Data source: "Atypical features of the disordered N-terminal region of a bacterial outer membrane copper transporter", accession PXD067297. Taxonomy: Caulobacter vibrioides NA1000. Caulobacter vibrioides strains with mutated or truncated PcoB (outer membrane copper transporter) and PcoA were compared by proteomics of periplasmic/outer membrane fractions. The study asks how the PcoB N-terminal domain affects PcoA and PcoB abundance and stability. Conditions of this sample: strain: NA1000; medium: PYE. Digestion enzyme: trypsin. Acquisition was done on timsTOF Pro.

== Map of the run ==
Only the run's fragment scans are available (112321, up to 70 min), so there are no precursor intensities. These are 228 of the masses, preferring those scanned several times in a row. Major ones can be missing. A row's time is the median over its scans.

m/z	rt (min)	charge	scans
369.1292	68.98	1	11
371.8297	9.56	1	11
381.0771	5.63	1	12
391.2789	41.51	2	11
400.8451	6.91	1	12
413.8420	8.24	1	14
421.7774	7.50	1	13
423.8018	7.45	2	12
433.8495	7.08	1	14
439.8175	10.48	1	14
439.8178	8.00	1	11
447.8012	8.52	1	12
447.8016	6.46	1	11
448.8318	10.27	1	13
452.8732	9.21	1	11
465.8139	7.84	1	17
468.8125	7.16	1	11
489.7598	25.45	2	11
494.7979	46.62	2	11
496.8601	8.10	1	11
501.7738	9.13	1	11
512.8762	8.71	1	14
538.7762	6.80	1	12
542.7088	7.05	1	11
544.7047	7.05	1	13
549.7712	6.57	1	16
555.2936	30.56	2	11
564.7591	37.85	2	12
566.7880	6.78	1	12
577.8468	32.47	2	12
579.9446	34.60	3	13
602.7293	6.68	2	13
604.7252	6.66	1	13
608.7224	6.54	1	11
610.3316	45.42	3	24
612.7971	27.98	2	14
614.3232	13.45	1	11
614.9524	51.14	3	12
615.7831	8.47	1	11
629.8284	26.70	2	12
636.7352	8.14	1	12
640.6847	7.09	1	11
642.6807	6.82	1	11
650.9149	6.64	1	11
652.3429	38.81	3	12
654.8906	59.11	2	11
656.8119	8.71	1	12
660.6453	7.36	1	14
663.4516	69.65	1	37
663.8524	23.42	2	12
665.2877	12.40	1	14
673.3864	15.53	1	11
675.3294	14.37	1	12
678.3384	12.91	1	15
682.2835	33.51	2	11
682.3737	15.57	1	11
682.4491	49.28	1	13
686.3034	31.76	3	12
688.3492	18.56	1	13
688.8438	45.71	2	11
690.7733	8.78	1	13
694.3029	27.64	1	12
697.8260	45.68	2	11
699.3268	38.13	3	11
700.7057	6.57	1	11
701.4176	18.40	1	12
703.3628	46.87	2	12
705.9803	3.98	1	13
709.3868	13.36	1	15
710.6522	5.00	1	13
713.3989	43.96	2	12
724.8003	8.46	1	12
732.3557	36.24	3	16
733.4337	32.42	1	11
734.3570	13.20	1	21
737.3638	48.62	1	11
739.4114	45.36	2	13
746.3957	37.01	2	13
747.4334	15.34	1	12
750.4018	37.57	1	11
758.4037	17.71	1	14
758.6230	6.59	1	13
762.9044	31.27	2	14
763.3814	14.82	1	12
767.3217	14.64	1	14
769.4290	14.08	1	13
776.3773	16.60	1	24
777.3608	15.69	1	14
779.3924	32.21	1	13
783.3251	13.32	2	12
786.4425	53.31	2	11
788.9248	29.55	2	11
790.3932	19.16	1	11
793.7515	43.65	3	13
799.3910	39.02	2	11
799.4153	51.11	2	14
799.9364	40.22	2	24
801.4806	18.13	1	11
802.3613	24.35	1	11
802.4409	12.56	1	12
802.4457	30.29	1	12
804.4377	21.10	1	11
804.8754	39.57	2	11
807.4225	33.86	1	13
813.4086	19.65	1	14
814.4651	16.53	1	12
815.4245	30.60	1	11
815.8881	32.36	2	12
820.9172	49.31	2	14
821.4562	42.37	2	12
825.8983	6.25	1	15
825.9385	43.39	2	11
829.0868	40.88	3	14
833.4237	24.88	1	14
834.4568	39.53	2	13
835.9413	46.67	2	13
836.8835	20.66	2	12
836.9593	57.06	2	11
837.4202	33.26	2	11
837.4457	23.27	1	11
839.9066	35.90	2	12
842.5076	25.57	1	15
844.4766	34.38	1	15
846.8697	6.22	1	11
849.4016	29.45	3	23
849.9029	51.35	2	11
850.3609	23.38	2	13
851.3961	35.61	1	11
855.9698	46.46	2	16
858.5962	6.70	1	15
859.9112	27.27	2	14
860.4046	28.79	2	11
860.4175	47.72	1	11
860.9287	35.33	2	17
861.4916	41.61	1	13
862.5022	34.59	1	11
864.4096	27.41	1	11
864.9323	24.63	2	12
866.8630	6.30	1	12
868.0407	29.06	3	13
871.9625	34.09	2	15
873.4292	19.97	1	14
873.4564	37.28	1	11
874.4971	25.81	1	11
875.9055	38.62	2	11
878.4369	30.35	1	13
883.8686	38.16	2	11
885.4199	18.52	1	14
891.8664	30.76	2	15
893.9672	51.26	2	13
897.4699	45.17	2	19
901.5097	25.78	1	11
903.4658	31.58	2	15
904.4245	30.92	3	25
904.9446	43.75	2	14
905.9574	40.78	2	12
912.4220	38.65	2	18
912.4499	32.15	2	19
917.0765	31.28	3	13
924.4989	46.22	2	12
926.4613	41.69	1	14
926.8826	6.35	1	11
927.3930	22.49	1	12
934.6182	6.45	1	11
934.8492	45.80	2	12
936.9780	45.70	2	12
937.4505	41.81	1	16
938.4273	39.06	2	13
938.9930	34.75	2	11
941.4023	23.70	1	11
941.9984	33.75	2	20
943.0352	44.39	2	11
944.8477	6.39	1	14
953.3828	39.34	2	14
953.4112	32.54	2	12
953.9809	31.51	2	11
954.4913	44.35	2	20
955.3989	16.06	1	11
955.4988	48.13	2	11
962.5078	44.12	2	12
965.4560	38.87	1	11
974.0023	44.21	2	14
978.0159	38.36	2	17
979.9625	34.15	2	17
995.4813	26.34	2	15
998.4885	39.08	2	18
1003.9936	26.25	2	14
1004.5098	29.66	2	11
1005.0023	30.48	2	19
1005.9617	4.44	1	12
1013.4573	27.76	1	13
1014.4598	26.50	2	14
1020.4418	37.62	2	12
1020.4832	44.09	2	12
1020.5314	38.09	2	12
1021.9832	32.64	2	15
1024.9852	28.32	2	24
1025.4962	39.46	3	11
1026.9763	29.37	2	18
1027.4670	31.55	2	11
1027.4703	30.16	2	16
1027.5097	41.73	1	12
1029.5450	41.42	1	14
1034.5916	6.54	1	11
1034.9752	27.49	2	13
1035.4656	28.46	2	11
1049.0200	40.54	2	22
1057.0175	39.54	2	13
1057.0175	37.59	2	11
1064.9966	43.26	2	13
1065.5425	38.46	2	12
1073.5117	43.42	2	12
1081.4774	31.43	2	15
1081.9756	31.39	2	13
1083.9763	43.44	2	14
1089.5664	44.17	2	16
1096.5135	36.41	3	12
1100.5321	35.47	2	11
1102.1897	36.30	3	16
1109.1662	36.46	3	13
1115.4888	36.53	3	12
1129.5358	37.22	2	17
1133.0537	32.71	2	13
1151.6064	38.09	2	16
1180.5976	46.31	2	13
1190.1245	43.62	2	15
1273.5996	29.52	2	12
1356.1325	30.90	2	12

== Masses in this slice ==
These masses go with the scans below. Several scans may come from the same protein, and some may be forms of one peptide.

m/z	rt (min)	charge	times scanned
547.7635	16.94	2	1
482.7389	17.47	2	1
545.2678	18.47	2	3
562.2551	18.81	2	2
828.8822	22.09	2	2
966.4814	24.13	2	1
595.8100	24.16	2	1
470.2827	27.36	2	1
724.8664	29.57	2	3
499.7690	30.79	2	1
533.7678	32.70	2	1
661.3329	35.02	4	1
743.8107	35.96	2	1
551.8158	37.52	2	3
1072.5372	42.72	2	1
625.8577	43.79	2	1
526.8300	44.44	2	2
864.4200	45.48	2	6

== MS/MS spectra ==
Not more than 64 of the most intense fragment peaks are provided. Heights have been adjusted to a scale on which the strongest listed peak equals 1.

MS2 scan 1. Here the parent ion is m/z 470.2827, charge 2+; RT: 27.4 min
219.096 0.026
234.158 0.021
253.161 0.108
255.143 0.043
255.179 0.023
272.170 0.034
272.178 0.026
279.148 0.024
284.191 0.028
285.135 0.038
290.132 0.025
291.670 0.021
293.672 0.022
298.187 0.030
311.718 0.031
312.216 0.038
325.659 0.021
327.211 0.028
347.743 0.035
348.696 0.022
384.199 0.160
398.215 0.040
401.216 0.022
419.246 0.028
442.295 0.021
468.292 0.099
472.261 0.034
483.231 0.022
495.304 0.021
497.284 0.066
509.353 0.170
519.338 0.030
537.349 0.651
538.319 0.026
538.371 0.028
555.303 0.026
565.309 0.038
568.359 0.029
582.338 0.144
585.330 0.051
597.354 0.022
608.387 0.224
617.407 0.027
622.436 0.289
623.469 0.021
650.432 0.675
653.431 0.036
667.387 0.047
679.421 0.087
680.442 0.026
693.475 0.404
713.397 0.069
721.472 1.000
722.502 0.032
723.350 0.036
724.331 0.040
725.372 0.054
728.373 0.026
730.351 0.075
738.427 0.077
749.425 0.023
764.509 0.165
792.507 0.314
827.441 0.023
ID: IRGPIIAAE - almost certain, 98%
Source protein: 3-methylmercaptopropionyl-CoA ligase (CCNA_00970, A0A0H3C895)
Interpreted peaks:
y2 219.096
b2-NH3 253.161
y3 290.132
b3 327.211
a5 509.353
b5-H2O 519.338
b5 537.349
a6 622.436
b6 650.432
a7 693.475
b7 721.472
a8 764.509
b8 792.507

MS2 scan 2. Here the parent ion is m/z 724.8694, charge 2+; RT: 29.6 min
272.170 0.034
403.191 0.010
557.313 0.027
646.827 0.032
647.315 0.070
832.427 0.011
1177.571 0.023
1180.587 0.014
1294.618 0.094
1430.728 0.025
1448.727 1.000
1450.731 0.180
ID: MQFVSALDREPR - about even, 60%
Source protein: Acetolactate synthase (CCNA_00397, A0A0H3C5S6), if the peptide is right
Interpreted peaks:
y2 272.170
y4 557.313
b10 1177.571
precursor 1448.727

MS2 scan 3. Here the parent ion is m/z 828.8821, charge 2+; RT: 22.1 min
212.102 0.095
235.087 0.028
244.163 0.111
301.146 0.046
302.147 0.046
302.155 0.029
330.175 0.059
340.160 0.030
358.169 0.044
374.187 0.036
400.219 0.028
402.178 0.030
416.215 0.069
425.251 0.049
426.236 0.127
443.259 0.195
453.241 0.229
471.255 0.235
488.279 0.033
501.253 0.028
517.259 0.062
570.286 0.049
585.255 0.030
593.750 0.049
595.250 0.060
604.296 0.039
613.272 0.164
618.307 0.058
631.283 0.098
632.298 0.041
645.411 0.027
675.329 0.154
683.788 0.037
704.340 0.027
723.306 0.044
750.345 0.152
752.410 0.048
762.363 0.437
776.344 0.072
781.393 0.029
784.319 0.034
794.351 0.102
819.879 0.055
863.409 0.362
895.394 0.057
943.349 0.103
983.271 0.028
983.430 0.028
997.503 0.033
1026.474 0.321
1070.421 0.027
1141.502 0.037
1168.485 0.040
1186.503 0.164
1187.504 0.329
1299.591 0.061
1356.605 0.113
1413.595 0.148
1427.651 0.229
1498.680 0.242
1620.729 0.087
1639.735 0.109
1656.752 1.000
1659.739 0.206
ID: GTAAGLC[Carbamidomethyl]YTSGTTGDPK - almost certain, 99%
Source protein: 3-methylmercaptopropionyl-CoA ligase (CCNA_00970, A0A0H3C895)
Interpreted peaks:
b3-H2O 212.102
y2 244.163
b4 301.146
a5 330.175
b5-H2O 340.160
b5 358.169
int AGLC[Carbamidomethyl] 402.178
y4 416.215
a6 443.259
b6-H2O 453.241
b6 471.255
y5 517.259
y11++ 593.750
b7-H2O 613.272
y6 618.307
b7 631.283
y7 675.329
y8 762.363
b8-H2O 776.344
b8 794.351
precursor-H2O++ 819.879
y9 863.409
b9 895.394
y10 1026.474
y11-H2O 1168.485
y11 1186.503
y12 1299.591
y13 1356.605
b15 1413.595
y14 1427.651
y15 1498.680
precursor 1656.752

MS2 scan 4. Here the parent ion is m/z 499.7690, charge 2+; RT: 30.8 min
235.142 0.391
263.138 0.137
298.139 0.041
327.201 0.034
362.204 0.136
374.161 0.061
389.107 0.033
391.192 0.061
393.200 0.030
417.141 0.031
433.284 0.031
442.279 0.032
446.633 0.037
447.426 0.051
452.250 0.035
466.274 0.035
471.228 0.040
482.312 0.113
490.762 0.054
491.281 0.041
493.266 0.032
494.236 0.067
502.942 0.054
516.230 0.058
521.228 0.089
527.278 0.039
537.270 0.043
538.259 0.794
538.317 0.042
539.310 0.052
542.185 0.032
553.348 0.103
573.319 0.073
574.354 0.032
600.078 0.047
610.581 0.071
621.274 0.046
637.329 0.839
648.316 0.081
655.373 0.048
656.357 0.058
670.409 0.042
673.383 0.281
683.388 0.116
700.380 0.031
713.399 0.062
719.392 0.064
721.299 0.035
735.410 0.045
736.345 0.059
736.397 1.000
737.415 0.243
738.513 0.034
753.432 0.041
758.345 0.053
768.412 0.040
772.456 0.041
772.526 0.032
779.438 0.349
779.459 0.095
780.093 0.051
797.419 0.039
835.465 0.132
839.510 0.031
ID: YVVVFTDR - almost certain, 99%
Source protein: 3-methylmercaptopropionyl-CoA ligase (CCNA_00970, A0A0H3C895)
Interpreted peaks:
a2 235.142
b2 263.138
b3 362.204
y3 391.192
precursor-H2O++ 490.762
y4 538.259
y5 637.329
y6 736.397
y7 835.465

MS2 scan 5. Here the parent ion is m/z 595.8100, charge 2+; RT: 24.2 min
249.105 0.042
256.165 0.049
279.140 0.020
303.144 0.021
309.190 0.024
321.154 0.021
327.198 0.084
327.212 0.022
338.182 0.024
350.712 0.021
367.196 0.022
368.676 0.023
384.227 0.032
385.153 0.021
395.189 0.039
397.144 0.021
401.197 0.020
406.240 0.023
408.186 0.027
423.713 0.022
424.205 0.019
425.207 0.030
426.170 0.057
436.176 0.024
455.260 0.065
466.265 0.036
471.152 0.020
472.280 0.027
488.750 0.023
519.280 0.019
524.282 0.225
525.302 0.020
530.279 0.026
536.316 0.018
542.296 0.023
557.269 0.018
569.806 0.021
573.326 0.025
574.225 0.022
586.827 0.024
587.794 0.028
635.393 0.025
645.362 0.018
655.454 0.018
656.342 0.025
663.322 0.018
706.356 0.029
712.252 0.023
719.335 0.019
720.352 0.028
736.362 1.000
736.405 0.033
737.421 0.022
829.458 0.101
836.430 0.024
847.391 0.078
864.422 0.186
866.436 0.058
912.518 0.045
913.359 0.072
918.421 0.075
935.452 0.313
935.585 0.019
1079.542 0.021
ID: AALAQPDVSYR - almost certain, 99%
Source protein: Low-specificity L-threonine aldolase (CCNA_03190, A0A0H3CBP0)
Interpreted peaks:
b3 256.165
b4-H2O 309.190
y2-NH3 321.154
b4 327.198
y2 338.182
y3-NH3 408.186
y7-H2O++ 423.713
y7-NH3++ 424.205
b5 455.260
y4 524.282
y6-NH3 719.335
y6 736.362
y7-NH3 847.391
y7 864.422
y8-NH3 918.421
y8 935.452

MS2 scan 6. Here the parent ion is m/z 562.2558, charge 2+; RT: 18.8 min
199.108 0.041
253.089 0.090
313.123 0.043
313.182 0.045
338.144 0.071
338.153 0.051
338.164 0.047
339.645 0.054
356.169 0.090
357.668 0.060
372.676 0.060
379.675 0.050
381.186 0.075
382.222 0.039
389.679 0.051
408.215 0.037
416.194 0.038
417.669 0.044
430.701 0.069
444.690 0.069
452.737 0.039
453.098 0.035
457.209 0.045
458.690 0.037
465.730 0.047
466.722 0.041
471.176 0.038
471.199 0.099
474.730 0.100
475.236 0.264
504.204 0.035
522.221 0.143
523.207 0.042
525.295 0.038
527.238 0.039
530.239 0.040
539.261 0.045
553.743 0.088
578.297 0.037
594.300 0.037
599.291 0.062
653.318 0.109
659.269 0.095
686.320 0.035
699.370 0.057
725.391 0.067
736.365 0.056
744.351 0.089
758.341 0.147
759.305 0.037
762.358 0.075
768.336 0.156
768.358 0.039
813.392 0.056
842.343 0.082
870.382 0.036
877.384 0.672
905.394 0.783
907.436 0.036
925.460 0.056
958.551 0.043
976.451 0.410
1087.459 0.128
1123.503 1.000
ID: AFHDKYDVE - almost certain, 99%
Source protein: 3-methylmercaptopropionyl-CoA ligase (CCNA_00970, A0A0H3C895)
Interpreted peaks:
b3-H2O 338.164
b3 356.169
b6-H2O++ 372.676
int HDK 381.186
y7-NH3++ 444.690
b4 471.199
int DKYD 522.221
precursor-NH3++ 553.743
b5 599.291
y5 653.318
b6-H2O 744.351
b6 762.358
y6 768.336
b7 877.384
y7 905.394
b8 976.451
precursor 1123.503

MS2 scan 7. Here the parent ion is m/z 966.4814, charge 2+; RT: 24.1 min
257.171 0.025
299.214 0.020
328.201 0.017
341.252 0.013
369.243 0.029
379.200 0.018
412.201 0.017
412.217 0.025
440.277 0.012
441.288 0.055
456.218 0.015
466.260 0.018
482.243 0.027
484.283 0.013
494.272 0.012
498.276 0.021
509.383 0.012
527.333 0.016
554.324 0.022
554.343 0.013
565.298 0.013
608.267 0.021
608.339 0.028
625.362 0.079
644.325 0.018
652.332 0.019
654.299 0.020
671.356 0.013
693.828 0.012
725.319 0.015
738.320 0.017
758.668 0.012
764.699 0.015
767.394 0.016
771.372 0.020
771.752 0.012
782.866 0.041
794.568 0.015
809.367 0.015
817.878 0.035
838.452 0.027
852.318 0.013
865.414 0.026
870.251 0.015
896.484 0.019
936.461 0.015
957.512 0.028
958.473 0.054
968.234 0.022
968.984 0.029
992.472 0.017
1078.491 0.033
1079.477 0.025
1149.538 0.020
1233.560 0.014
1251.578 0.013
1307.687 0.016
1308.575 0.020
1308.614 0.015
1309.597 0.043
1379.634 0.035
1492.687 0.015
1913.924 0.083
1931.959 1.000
ID: ALIAANAGTASGYGTDHVSR - highly likely, 90%
Source protein: Low-specificity L-threonine aldolase (CCNA_03190, A0A0H3CBP0)
Interpreted peaks:
a4 341.252
b4 369.243
y4 498.276
b6 554.324
b7-NH3 608.339
b7 625.362
y13++ 654.299
y15-NH3++ 738.320
y7 771.372
y17-NH3++ 809.367
y17++ 817.878
y18-H2O++ 865.414
y10 1078.491
y11 1149.538
y12-NH3 1233.560
y15 1492.687
precursor 1931.959

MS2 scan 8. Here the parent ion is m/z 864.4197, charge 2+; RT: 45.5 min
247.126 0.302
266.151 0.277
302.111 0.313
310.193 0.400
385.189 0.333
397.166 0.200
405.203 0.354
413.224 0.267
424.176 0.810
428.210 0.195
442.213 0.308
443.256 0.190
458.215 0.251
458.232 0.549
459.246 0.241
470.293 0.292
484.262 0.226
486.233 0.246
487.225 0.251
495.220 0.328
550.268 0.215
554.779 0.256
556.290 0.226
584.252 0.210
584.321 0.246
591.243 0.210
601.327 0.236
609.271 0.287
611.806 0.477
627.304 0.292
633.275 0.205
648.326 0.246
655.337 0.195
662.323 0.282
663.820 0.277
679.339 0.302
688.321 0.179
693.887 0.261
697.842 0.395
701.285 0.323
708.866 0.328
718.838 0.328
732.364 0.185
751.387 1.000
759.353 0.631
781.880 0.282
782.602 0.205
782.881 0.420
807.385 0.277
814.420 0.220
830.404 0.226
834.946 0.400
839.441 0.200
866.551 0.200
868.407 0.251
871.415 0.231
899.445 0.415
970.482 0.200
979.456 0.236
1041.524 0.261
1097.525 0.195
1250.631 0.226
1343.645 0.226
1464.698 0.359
ID: GPMVTPPAFAAPDAASVE - highly likely, 85%
Source protein: Acetolactate synthase (CCNA_00397, A0A0H3C5S6)
Interpreted peaks:
y2 247.126
int PPA 266.151
b4 385.189
y4 405.203
y5-H2O 458.232
b5 486.233
b7-H2O 662.323
y7 688.321
b8 751.387
y8 759.353
y9 830.404
y14 1343.645

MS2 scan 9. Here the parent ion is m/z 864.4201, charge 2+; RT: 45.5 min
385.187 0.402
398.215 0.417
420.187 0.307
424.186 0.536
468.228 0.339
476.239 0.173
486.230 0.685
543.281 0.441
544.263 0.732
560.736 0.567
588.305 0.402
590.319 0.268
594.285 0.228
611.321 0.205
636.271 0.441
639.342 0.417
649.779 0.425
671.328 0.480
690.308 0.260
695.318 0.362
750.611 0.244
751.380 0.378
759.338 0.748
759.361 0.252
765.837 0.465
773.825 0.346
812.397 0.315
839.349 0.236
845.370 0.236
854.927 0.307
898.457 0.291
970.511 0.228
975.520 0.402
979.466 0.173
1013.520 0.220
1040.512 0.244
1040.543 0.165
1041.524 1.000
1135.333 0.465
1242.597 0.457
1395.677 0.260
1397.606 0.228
Same precursor as scan 8 and at about the same time. The peaks in common include that scan's b4, b5, b8 and y8.
ID: GPMVTPPAFAAPDAASVE - highly likely, 90%
Source protein: Acetolactate synthase (CCNA_00397, A0A0H3C5S6)
Interpreted peaks:
b4 385.187
b5-H2O 468.228
y5 476.239
b5 486.230
b8 751.380
y8 759.361
b9 898.457
b11 1040.512
y13 1242.597

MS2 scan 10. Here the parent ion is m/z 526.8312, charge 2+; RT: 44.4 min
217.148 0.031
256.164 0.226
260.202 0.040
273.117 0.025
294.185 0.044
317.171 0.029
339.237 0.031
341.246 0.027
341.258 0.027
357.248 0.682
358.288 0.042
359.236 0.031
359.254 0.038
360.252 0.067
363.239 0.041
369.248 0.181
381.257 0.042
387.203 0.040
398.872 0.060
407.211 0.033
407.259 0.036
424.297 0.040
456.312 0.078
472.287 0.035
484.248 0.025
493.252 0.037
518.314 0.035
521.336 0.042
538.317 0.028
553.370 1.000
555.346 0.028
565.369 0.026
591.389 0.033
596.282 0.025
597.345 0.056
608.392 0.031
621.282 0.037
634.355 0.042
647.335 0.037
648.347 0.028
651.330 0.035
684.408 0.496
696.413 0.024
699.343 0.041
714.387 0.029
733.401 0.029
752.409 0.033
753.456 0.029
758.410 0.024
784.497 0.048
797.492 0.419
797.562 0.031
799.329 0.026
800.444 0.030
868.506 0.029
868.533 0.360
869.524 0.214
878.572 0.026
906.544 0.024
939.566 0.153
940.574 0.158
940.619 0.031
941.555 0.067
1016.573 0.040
ID: LAALMPVPIK - almost certain, 99%
Source protein: Low-specificity L-threonine aldolase (CCNA_03190, A0A0H3CBP0)
Interpreted peaks:
b3 256.164
y3-H2O 339.237
y3 357.248
b4 369.248
int AALM 387.203
y4 456.312
precursor-NH3++ 518.314
y5 553.370
b6 597.345
y6 684.408
b7 696.413
y7 797.492
y8 868.533
b9 906.544
y9 939.566
y9 13C 940.574

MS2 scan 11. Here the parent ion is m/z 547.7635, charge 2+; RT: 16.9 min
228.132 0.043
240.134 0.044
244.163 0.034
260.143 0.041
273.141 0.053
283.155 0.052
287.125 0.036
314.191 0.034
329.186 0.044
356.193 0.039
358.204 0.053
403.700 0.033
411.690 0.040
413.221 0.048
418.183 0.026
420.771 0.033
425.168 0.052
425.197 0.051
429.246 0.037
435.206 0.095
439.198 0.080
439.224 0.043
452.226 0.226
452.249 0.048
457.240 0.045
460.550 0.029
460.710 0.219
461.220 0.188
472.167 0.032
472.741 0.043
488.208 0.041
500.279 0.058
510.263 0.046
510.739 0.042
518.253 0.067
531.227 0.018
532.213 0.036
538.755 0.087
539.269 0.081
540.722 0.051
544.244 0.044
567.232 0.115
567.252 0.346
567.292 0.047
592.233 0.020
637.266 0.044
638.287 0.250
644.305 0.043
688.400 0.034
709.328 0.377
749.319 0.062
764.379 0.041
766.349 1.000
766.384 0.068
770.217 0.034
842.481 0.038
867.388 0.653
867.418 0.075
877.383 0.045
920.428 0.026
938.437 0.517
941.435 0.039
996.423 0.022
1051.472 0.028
ID: GVATGAADGYGR - almost certain, 99%
Source protein: Acetolactate synthase (CCNA_00397, A0A0H3C5S6)
Interpreted peaks:
b3 228.132
b4 329.186
y9-H2O++ 425.197
a6 429.246
y4-NH3 435.206
b6-H2O 439.224
y4 452.226
b6 457.240
y10-H2O++ 460.710
b7-H2O 510.263
y11-NH3++ 510.739
precursor-H2O++ 538.755
y5 567.252
y6 638.287
y7 709.328
y8-NH3 749.319
y8 766.349
y9 867.388
b11 920.428
y10 938.437

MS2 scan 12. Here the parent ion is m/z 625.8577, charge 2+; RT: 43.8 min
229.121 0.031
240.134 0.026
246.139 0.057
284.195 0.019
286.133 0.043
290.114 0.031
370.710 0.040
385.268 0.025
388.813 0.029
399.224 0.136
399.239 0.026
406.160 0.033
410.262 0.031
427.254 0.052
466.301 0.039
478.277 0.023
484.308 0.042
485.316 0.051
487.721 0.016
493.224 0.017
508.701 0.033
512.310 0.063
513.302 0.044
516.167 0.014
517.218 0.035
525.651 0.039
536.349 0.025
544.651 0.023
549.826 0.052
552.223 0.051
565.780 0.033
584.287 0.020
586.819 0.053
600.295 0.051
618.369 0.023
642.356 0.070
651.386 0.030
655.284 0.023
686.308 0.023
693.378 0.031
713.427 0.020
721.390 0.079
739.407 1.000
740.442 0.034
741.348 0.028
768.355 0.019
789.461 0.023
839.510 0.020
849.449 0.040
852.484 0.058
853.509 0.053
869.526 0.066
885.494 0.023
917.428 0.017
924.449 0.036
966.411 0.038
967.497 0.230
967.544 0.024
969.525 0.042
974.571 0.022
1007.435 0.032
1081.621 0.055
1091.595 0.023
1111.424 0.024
ID: GLLDIPEQPLR - about even, 45%
Source protein: MviM-like NAD-dependent oxidoreductase (CCNA_02094, A0A0H3CB32), if the peptide is right
Interpreted peaks:
b3 284.195
b4 399.224
a5 484.308
b5 512.310
y5 642.356
y6-H2O 721.390
y6 739.407
b8-NH3 849.449
y7 852.484

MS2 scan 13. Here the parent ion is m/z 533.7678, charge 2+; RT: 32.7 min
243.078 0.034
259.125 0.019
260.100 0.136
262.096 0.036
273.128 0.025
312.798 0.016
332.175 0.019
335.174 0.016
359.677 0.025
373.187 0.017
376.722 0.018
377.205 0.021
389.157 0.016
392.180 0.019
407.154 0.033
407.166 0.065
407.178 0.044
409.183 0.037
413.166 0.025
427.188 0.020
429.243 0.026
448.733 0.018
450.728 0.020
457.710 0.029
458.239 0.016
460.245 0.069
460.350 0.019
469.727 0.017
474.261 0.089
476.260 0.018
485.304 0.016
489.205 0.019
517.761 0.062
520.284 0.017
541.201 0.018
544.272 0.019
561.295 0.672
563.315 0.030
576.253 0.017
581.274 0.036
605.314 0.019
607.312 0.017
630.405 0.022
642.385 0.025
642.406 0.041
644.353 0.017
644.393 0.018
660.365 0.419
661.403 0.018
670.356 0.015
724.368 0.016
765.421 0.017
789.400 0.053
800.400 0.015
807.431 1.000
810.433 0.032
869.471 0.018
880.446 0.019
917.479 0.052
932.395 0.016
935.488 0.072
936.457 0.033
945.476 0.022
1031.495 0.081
ID: MQFVSALDR - almost certain, 99%
Source protein: Acetolactate synthase (CCNA_00397, A0A0H3C5S6)
Interpreted peaks:
b2-NH3 243.078
b3-H2O 389.157
y4 474.261
y5-NH3 544.272
y5 561.295
y6 660.365
y7 807.431
y8-H2O 917.479
y8 935.488

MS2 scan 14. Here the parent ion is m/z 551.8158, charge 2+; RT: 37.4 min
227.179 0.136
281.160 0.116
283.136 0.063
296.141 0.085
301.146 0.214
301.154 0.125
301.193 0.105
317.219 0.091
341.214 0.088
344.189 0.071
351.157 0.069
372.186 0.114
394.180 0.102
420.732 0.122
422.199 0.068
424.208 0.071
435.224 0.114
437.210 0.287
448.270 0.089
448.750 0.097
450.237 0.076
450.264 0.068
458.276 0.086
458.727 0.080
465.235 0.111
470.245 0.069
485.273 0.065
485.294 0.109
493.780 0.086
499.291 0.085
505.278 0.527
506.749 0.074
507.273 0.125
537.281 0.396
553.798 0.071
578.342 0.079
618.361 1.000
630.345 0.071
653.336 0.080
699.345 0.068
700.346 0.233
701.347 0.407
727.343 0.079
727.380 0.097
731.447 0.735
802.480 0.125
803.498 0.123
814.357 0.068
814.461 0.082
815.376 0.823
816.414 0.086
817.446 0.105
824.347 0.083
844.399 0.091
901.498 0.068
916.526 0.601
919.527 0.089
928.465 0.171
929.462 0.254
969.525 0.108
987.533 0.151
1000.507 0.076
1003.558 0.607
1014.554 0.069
ID: VSNALLGMGIK - almost certain, 99%
Source protein: 3-methylmercaptopropionyl-CoA ligase (CCNA_00970, A0A0H3C895)
Interpreted peaks:
b3-H2O 283.136
b3 301.154
y3 317.219
a4 344.189
b4 372.186
b5 485.273
y10-NH3++ 493.780
y5 505.278
y6 618.361
y7 731.447
y8 802.480
y9 916.526
y10 1003.558

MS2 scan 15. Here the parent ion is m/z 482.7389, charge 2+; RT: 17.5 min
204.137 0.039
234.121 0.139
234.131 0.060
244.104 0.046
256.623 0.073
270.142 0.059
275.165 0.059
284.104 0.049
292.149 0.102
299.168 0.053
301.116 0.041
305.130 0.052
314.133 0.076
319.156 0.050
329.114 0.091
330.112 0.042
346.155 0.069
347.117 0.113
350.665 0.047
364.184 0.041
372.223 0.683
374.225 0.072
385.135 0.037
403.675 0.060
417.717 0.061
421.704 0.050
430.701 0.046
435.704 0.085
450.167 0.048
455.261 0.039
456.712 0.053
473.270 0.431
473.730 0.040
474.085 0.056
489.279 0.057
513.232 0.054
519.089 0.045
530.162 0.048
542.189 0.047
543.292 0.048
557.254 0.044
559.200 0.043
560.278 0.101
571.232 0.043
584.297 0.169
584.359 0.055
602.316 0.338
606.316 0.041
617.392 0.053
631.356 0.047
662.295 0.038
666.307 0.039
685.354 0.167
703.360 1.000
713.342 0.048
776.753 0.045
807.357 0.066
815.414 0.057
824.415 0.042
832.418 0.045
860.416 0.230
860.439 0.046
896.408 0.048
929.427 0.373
ID: NFTETPAGK - almost certain, 99%
Source protein: MviM-like NAD-dependent oxidoreductase (CCNA_02094, A0A0H3CB32)
Interpreted peaks:
y2 204.137
a2 234.121
b2-H2O 244.104
int TPA 270.142
y4 372.223
y5-H2O 455.261
y5 473.270
precursor-H2O++ 473.730
y6-H2O 584.297
y6 602.316
y7-H2O 685.354
y7 703.360
y8-H2O 832.418

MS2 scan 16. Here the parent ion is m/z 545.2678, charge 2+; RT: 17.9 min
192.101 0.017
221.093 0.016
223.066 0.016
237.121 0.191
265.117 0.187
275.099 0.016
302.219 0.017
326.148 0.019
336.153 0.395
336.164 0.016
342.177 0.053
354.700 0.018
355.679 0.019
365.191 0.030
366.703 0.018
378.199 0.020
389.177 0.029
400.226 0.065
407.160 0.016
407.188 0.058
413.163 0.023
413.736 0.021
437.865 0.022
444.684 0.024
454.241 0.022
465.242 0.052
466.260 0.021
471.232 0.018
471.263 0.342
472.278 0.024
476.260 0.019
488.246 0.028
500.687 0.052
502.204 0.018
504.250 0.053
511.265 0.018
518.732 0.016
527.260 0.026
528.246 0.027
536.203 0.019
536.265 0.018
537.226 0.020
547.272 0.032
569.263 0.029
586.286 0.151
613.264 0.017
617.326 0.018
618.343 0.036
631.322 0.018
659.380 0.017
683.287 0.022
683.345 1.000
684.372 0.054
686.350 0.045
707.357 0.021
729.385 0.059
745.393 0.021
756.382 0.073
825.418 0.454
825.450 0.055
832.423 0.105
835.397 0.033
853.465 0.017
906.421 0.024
ID: TYAAPDAPAGR - almost certain, 99%
Source protein: Acetolactate synthase (CCNA_00397, A0A0H3C5S6)
Interpreted peaks:
a2 237.121
b2 265.117
b3 336.153
y7++ 342.177
b4-H2O 389.177
y4 400.226
b4 407.188
y5-NH3 454.241
y5 471.263
b5 504.250
precursor-H2O++ 536.265
y6-NH3 569.263
y6 586.286
y7 683.345
y9 825.418

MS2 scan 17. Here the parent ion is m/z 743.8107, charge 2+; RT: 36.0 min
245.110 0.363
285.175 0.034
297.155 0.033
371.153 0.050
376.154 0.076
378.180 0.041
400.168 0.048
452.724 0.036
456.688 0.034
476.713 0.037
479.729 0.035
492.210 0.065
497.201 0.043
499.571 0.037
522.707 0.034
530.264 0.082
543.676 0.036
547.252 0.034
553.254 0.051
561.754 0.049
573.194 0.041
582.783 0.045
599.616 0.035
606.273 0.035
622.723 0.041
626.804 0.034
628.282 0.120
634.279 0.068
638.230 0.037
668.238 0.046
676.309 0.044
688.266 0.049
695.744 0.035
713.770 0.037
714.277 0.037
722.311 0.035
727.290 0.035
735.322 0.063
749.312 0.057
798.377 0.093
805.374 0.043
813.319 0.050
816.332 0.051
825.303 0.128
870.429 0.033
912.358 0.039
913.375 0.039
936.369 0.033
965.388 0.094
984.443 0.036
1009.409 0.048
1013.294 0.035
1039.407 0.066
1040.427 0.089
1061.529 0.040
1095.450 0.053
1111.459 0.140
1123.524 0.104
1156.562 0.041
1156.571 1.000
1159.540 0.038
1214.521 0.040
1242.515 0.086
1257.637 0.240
ID: YDFASDNVAGAMPE - more likely than not, 80%
Source protein: Low-specificity L-threonine aldolase (CCNA_03190, A0A0H3CBP0), if the peptide is right
Interpreted peaks:
y2 245.110
y3 376.154
b4 497.201
b7 813.319
b8 912.358
b9-H2O 965.388
b10 1040.427
b11 1111.459
b12 1242.515

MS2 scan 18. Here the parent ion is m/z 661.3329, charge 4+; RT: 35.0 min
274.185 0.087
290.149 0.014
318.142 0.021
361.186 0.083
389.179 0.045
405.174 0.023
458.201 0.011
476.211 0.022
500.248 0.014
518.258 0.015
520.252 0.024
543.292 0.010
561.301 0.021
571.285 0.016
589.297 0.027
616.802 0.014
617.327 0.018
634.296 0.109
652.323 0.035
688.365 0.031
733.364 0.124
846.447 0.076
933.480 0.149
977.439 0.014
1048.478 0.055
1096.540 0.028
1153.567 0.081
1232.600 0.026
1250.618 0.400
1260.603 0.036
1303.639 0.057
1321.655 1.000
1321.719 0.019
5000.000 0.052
ID: AFQEDHLLPQAAAIWSASM[Oxidation]RDIR - about even, 40%
Source protein: FAD dependent oxidoreductase (CCNA_02683, A0A0H3CB78), if the peptide is right
Interpreted peaks:
int FQE 405.174
b4-H2O 458.201
b4 476.211
b11-H2O++ 616.802
b12-H2O++ 652.323
y5-H2O 688.365
b15++ 846.447
b11-H2O 1232.600
b11 1250.618
b12-H2O 1303.639
b12 1321.655
Likely also present: APGYSLVNMDVR/2 at m/z 661.33, with y2 274.185, b4 389.179, y4 520.252, b6 589.297, y5 634.296, y6 733.364, y8 933.480, b10 1048.478, y9 1096.540, y10 1153.567

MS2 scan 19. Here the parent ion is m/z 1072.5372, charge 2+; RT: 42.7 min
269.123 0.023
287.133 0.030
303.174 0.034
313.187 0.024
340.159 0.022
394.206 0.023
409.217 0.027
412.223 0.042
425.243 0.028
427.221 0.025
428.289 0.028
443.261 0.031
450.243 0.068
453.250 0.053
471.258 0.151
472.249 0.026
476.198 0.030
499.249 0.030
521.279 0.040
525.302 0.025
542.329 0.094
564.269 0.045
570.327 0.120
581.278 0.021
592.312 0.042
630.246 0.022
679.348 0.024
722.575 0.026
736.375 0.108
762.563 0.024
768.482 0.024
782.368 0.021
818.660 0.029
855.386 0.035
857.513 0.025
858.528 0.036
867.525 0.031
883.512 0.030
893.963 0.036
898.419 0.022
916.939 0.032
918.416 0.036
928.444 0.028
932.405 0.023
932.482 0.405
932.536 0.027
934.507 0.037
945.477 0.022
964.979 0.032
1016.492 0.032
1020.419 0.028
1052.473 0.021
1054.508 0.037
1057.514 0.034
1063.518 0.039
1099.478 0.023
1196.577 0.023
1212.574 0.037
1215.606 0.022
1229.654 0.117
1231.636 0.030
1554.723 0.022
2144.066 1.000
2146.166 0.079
ID: GGTAALVDDDPSLPVGSAAFAGR - almost certain, 99%
Source protein: 3-methylmercaptopropionyl-CoA ligase (CCNA_00970, A0A0H3C895)
Interpreted peaks:
b4-H2O 269.123
b4 287.133
y3 303.174
b5-H2O 340.159
a6 443.261
y4 450.243
b6-H2O 453.250
b6 471.258
y5 521.279
a7 542.329
b7 570.327
y6 592.312
y7 679.348
y8 736.375
b9-H2O 782.368
y18++ 893.963
y10 932.482
y20++ 964.979
precursor-H2O++ 1063.518
b12 1099.478
b13 1212.574
y13 1229.654

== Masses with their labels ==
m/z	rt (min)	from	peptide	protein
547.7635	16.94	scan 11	GVATGAADGYGR	Acetolactate synthase (A0A0H3C5S6)
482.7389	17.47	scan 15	NFTETPAGK	MviM-like NAD-dependent oxidoreductase (A0A0H3CB32)
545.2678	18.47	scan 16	TYAAPDAPAGR	Acetolactate synthase (A0A0H3C5S6)
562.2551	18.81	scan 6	AFHDKYDVE	3-methylmercaptopropionyl-CoA ligase (A0A0H3C895)
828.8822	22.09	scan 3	GTAAGLC[Carbamidomethyl]YTSGTTGDPK	3-methylmercaptopropionyl-CoA ligase (A0A0H3C895)
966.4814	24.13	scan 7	ALIAANAGTASGYGTDHVSR	Low-specificity L-threonine aldolase (A0A0H3CBP0)
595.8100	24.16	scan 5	AALAQPDVSYR	Low-specificity L-threonine aldolase (A0A0H3CBP0)
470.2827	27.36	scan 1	IRGPIIAAE	3-methylmercaptopropionyl-CoA ligase (A0A0H3C895)
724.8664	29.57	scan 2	MQFVSALDREPR (uncertain)	Acetolactate synthase (A0A0H3C5S6), if the peptide is right
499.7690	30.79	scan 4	YVVVFTDR	3-methylmercaptopropionyl-CoA ligase (A0A0H3C895)
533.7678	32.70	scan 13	MQFVSALDR	Acetolactate synthase (A0A0H3C5S6)
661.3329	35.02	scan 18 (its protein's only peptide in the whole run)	AFQEDHLLPQAAAIWSASM[Oxidation]RDIR (only a guess)	FAD dependent oxidoreductase (A0A0H3CB78), if the peptide is right (rests on one peptide)
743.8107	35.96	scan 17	YDFASDNVAGAMPE (uncertain)	Low-specificity L-threonine aldolase (A0A0H3CBP0), if the peptide is right
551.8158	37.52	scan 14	VSNALLGMGIK	3-methylmercaptopropionyl-CoA ligase (A0A0H3C895)
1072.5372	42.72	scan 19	GGTAALVDDDPSLPVGSAAFAGR	3-methylmercaptopropionyl-CoA ligase (A0A0H3C895)
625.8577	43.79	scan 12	GLLDIPEQPLR (only a guess)	MviM-like NAD-dependent oxidoreductase (A0A0H3CB32), if the peptide is right
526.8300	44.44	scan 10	LAALMPVPIK	Low-specificity L-threonine aldolase (A0A0H3CBP0)
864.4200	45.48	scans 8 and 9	GPMVTPPAFAAPDAASVE	Acetolactate synthase (A0A0H3C5S6)

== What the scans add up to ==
- Scans 1, 3, 4, 6, 14 and 19: 6 peptides of 3-methylmercaptopropionyl-CoA ligase (CCNA_00970, A0A0H3C895). These scans cover residues 52-62, 137-144, 185-201, 321-329, 398-406 and 876-898 of its 1006 residues.
- Scans 5, 7 and 10: 3 peptides of Low-specificity L-threonine aldolase (CCNA_03190, A0A0H3CBP0). These scans cover residues 26-45, 127-137 and 276-285 of its 344 residues. Scan 17 may belong here too.
- Scans 8, 9, 11, 13 and 16: 4 peptides of Acetolactate synthase (CCNA_00397, A0A0H3C5S6). These scans cover residues 28-36, 49-60, 171-188 and 324-334 of its 512 residues. Scan 2 may belong here too.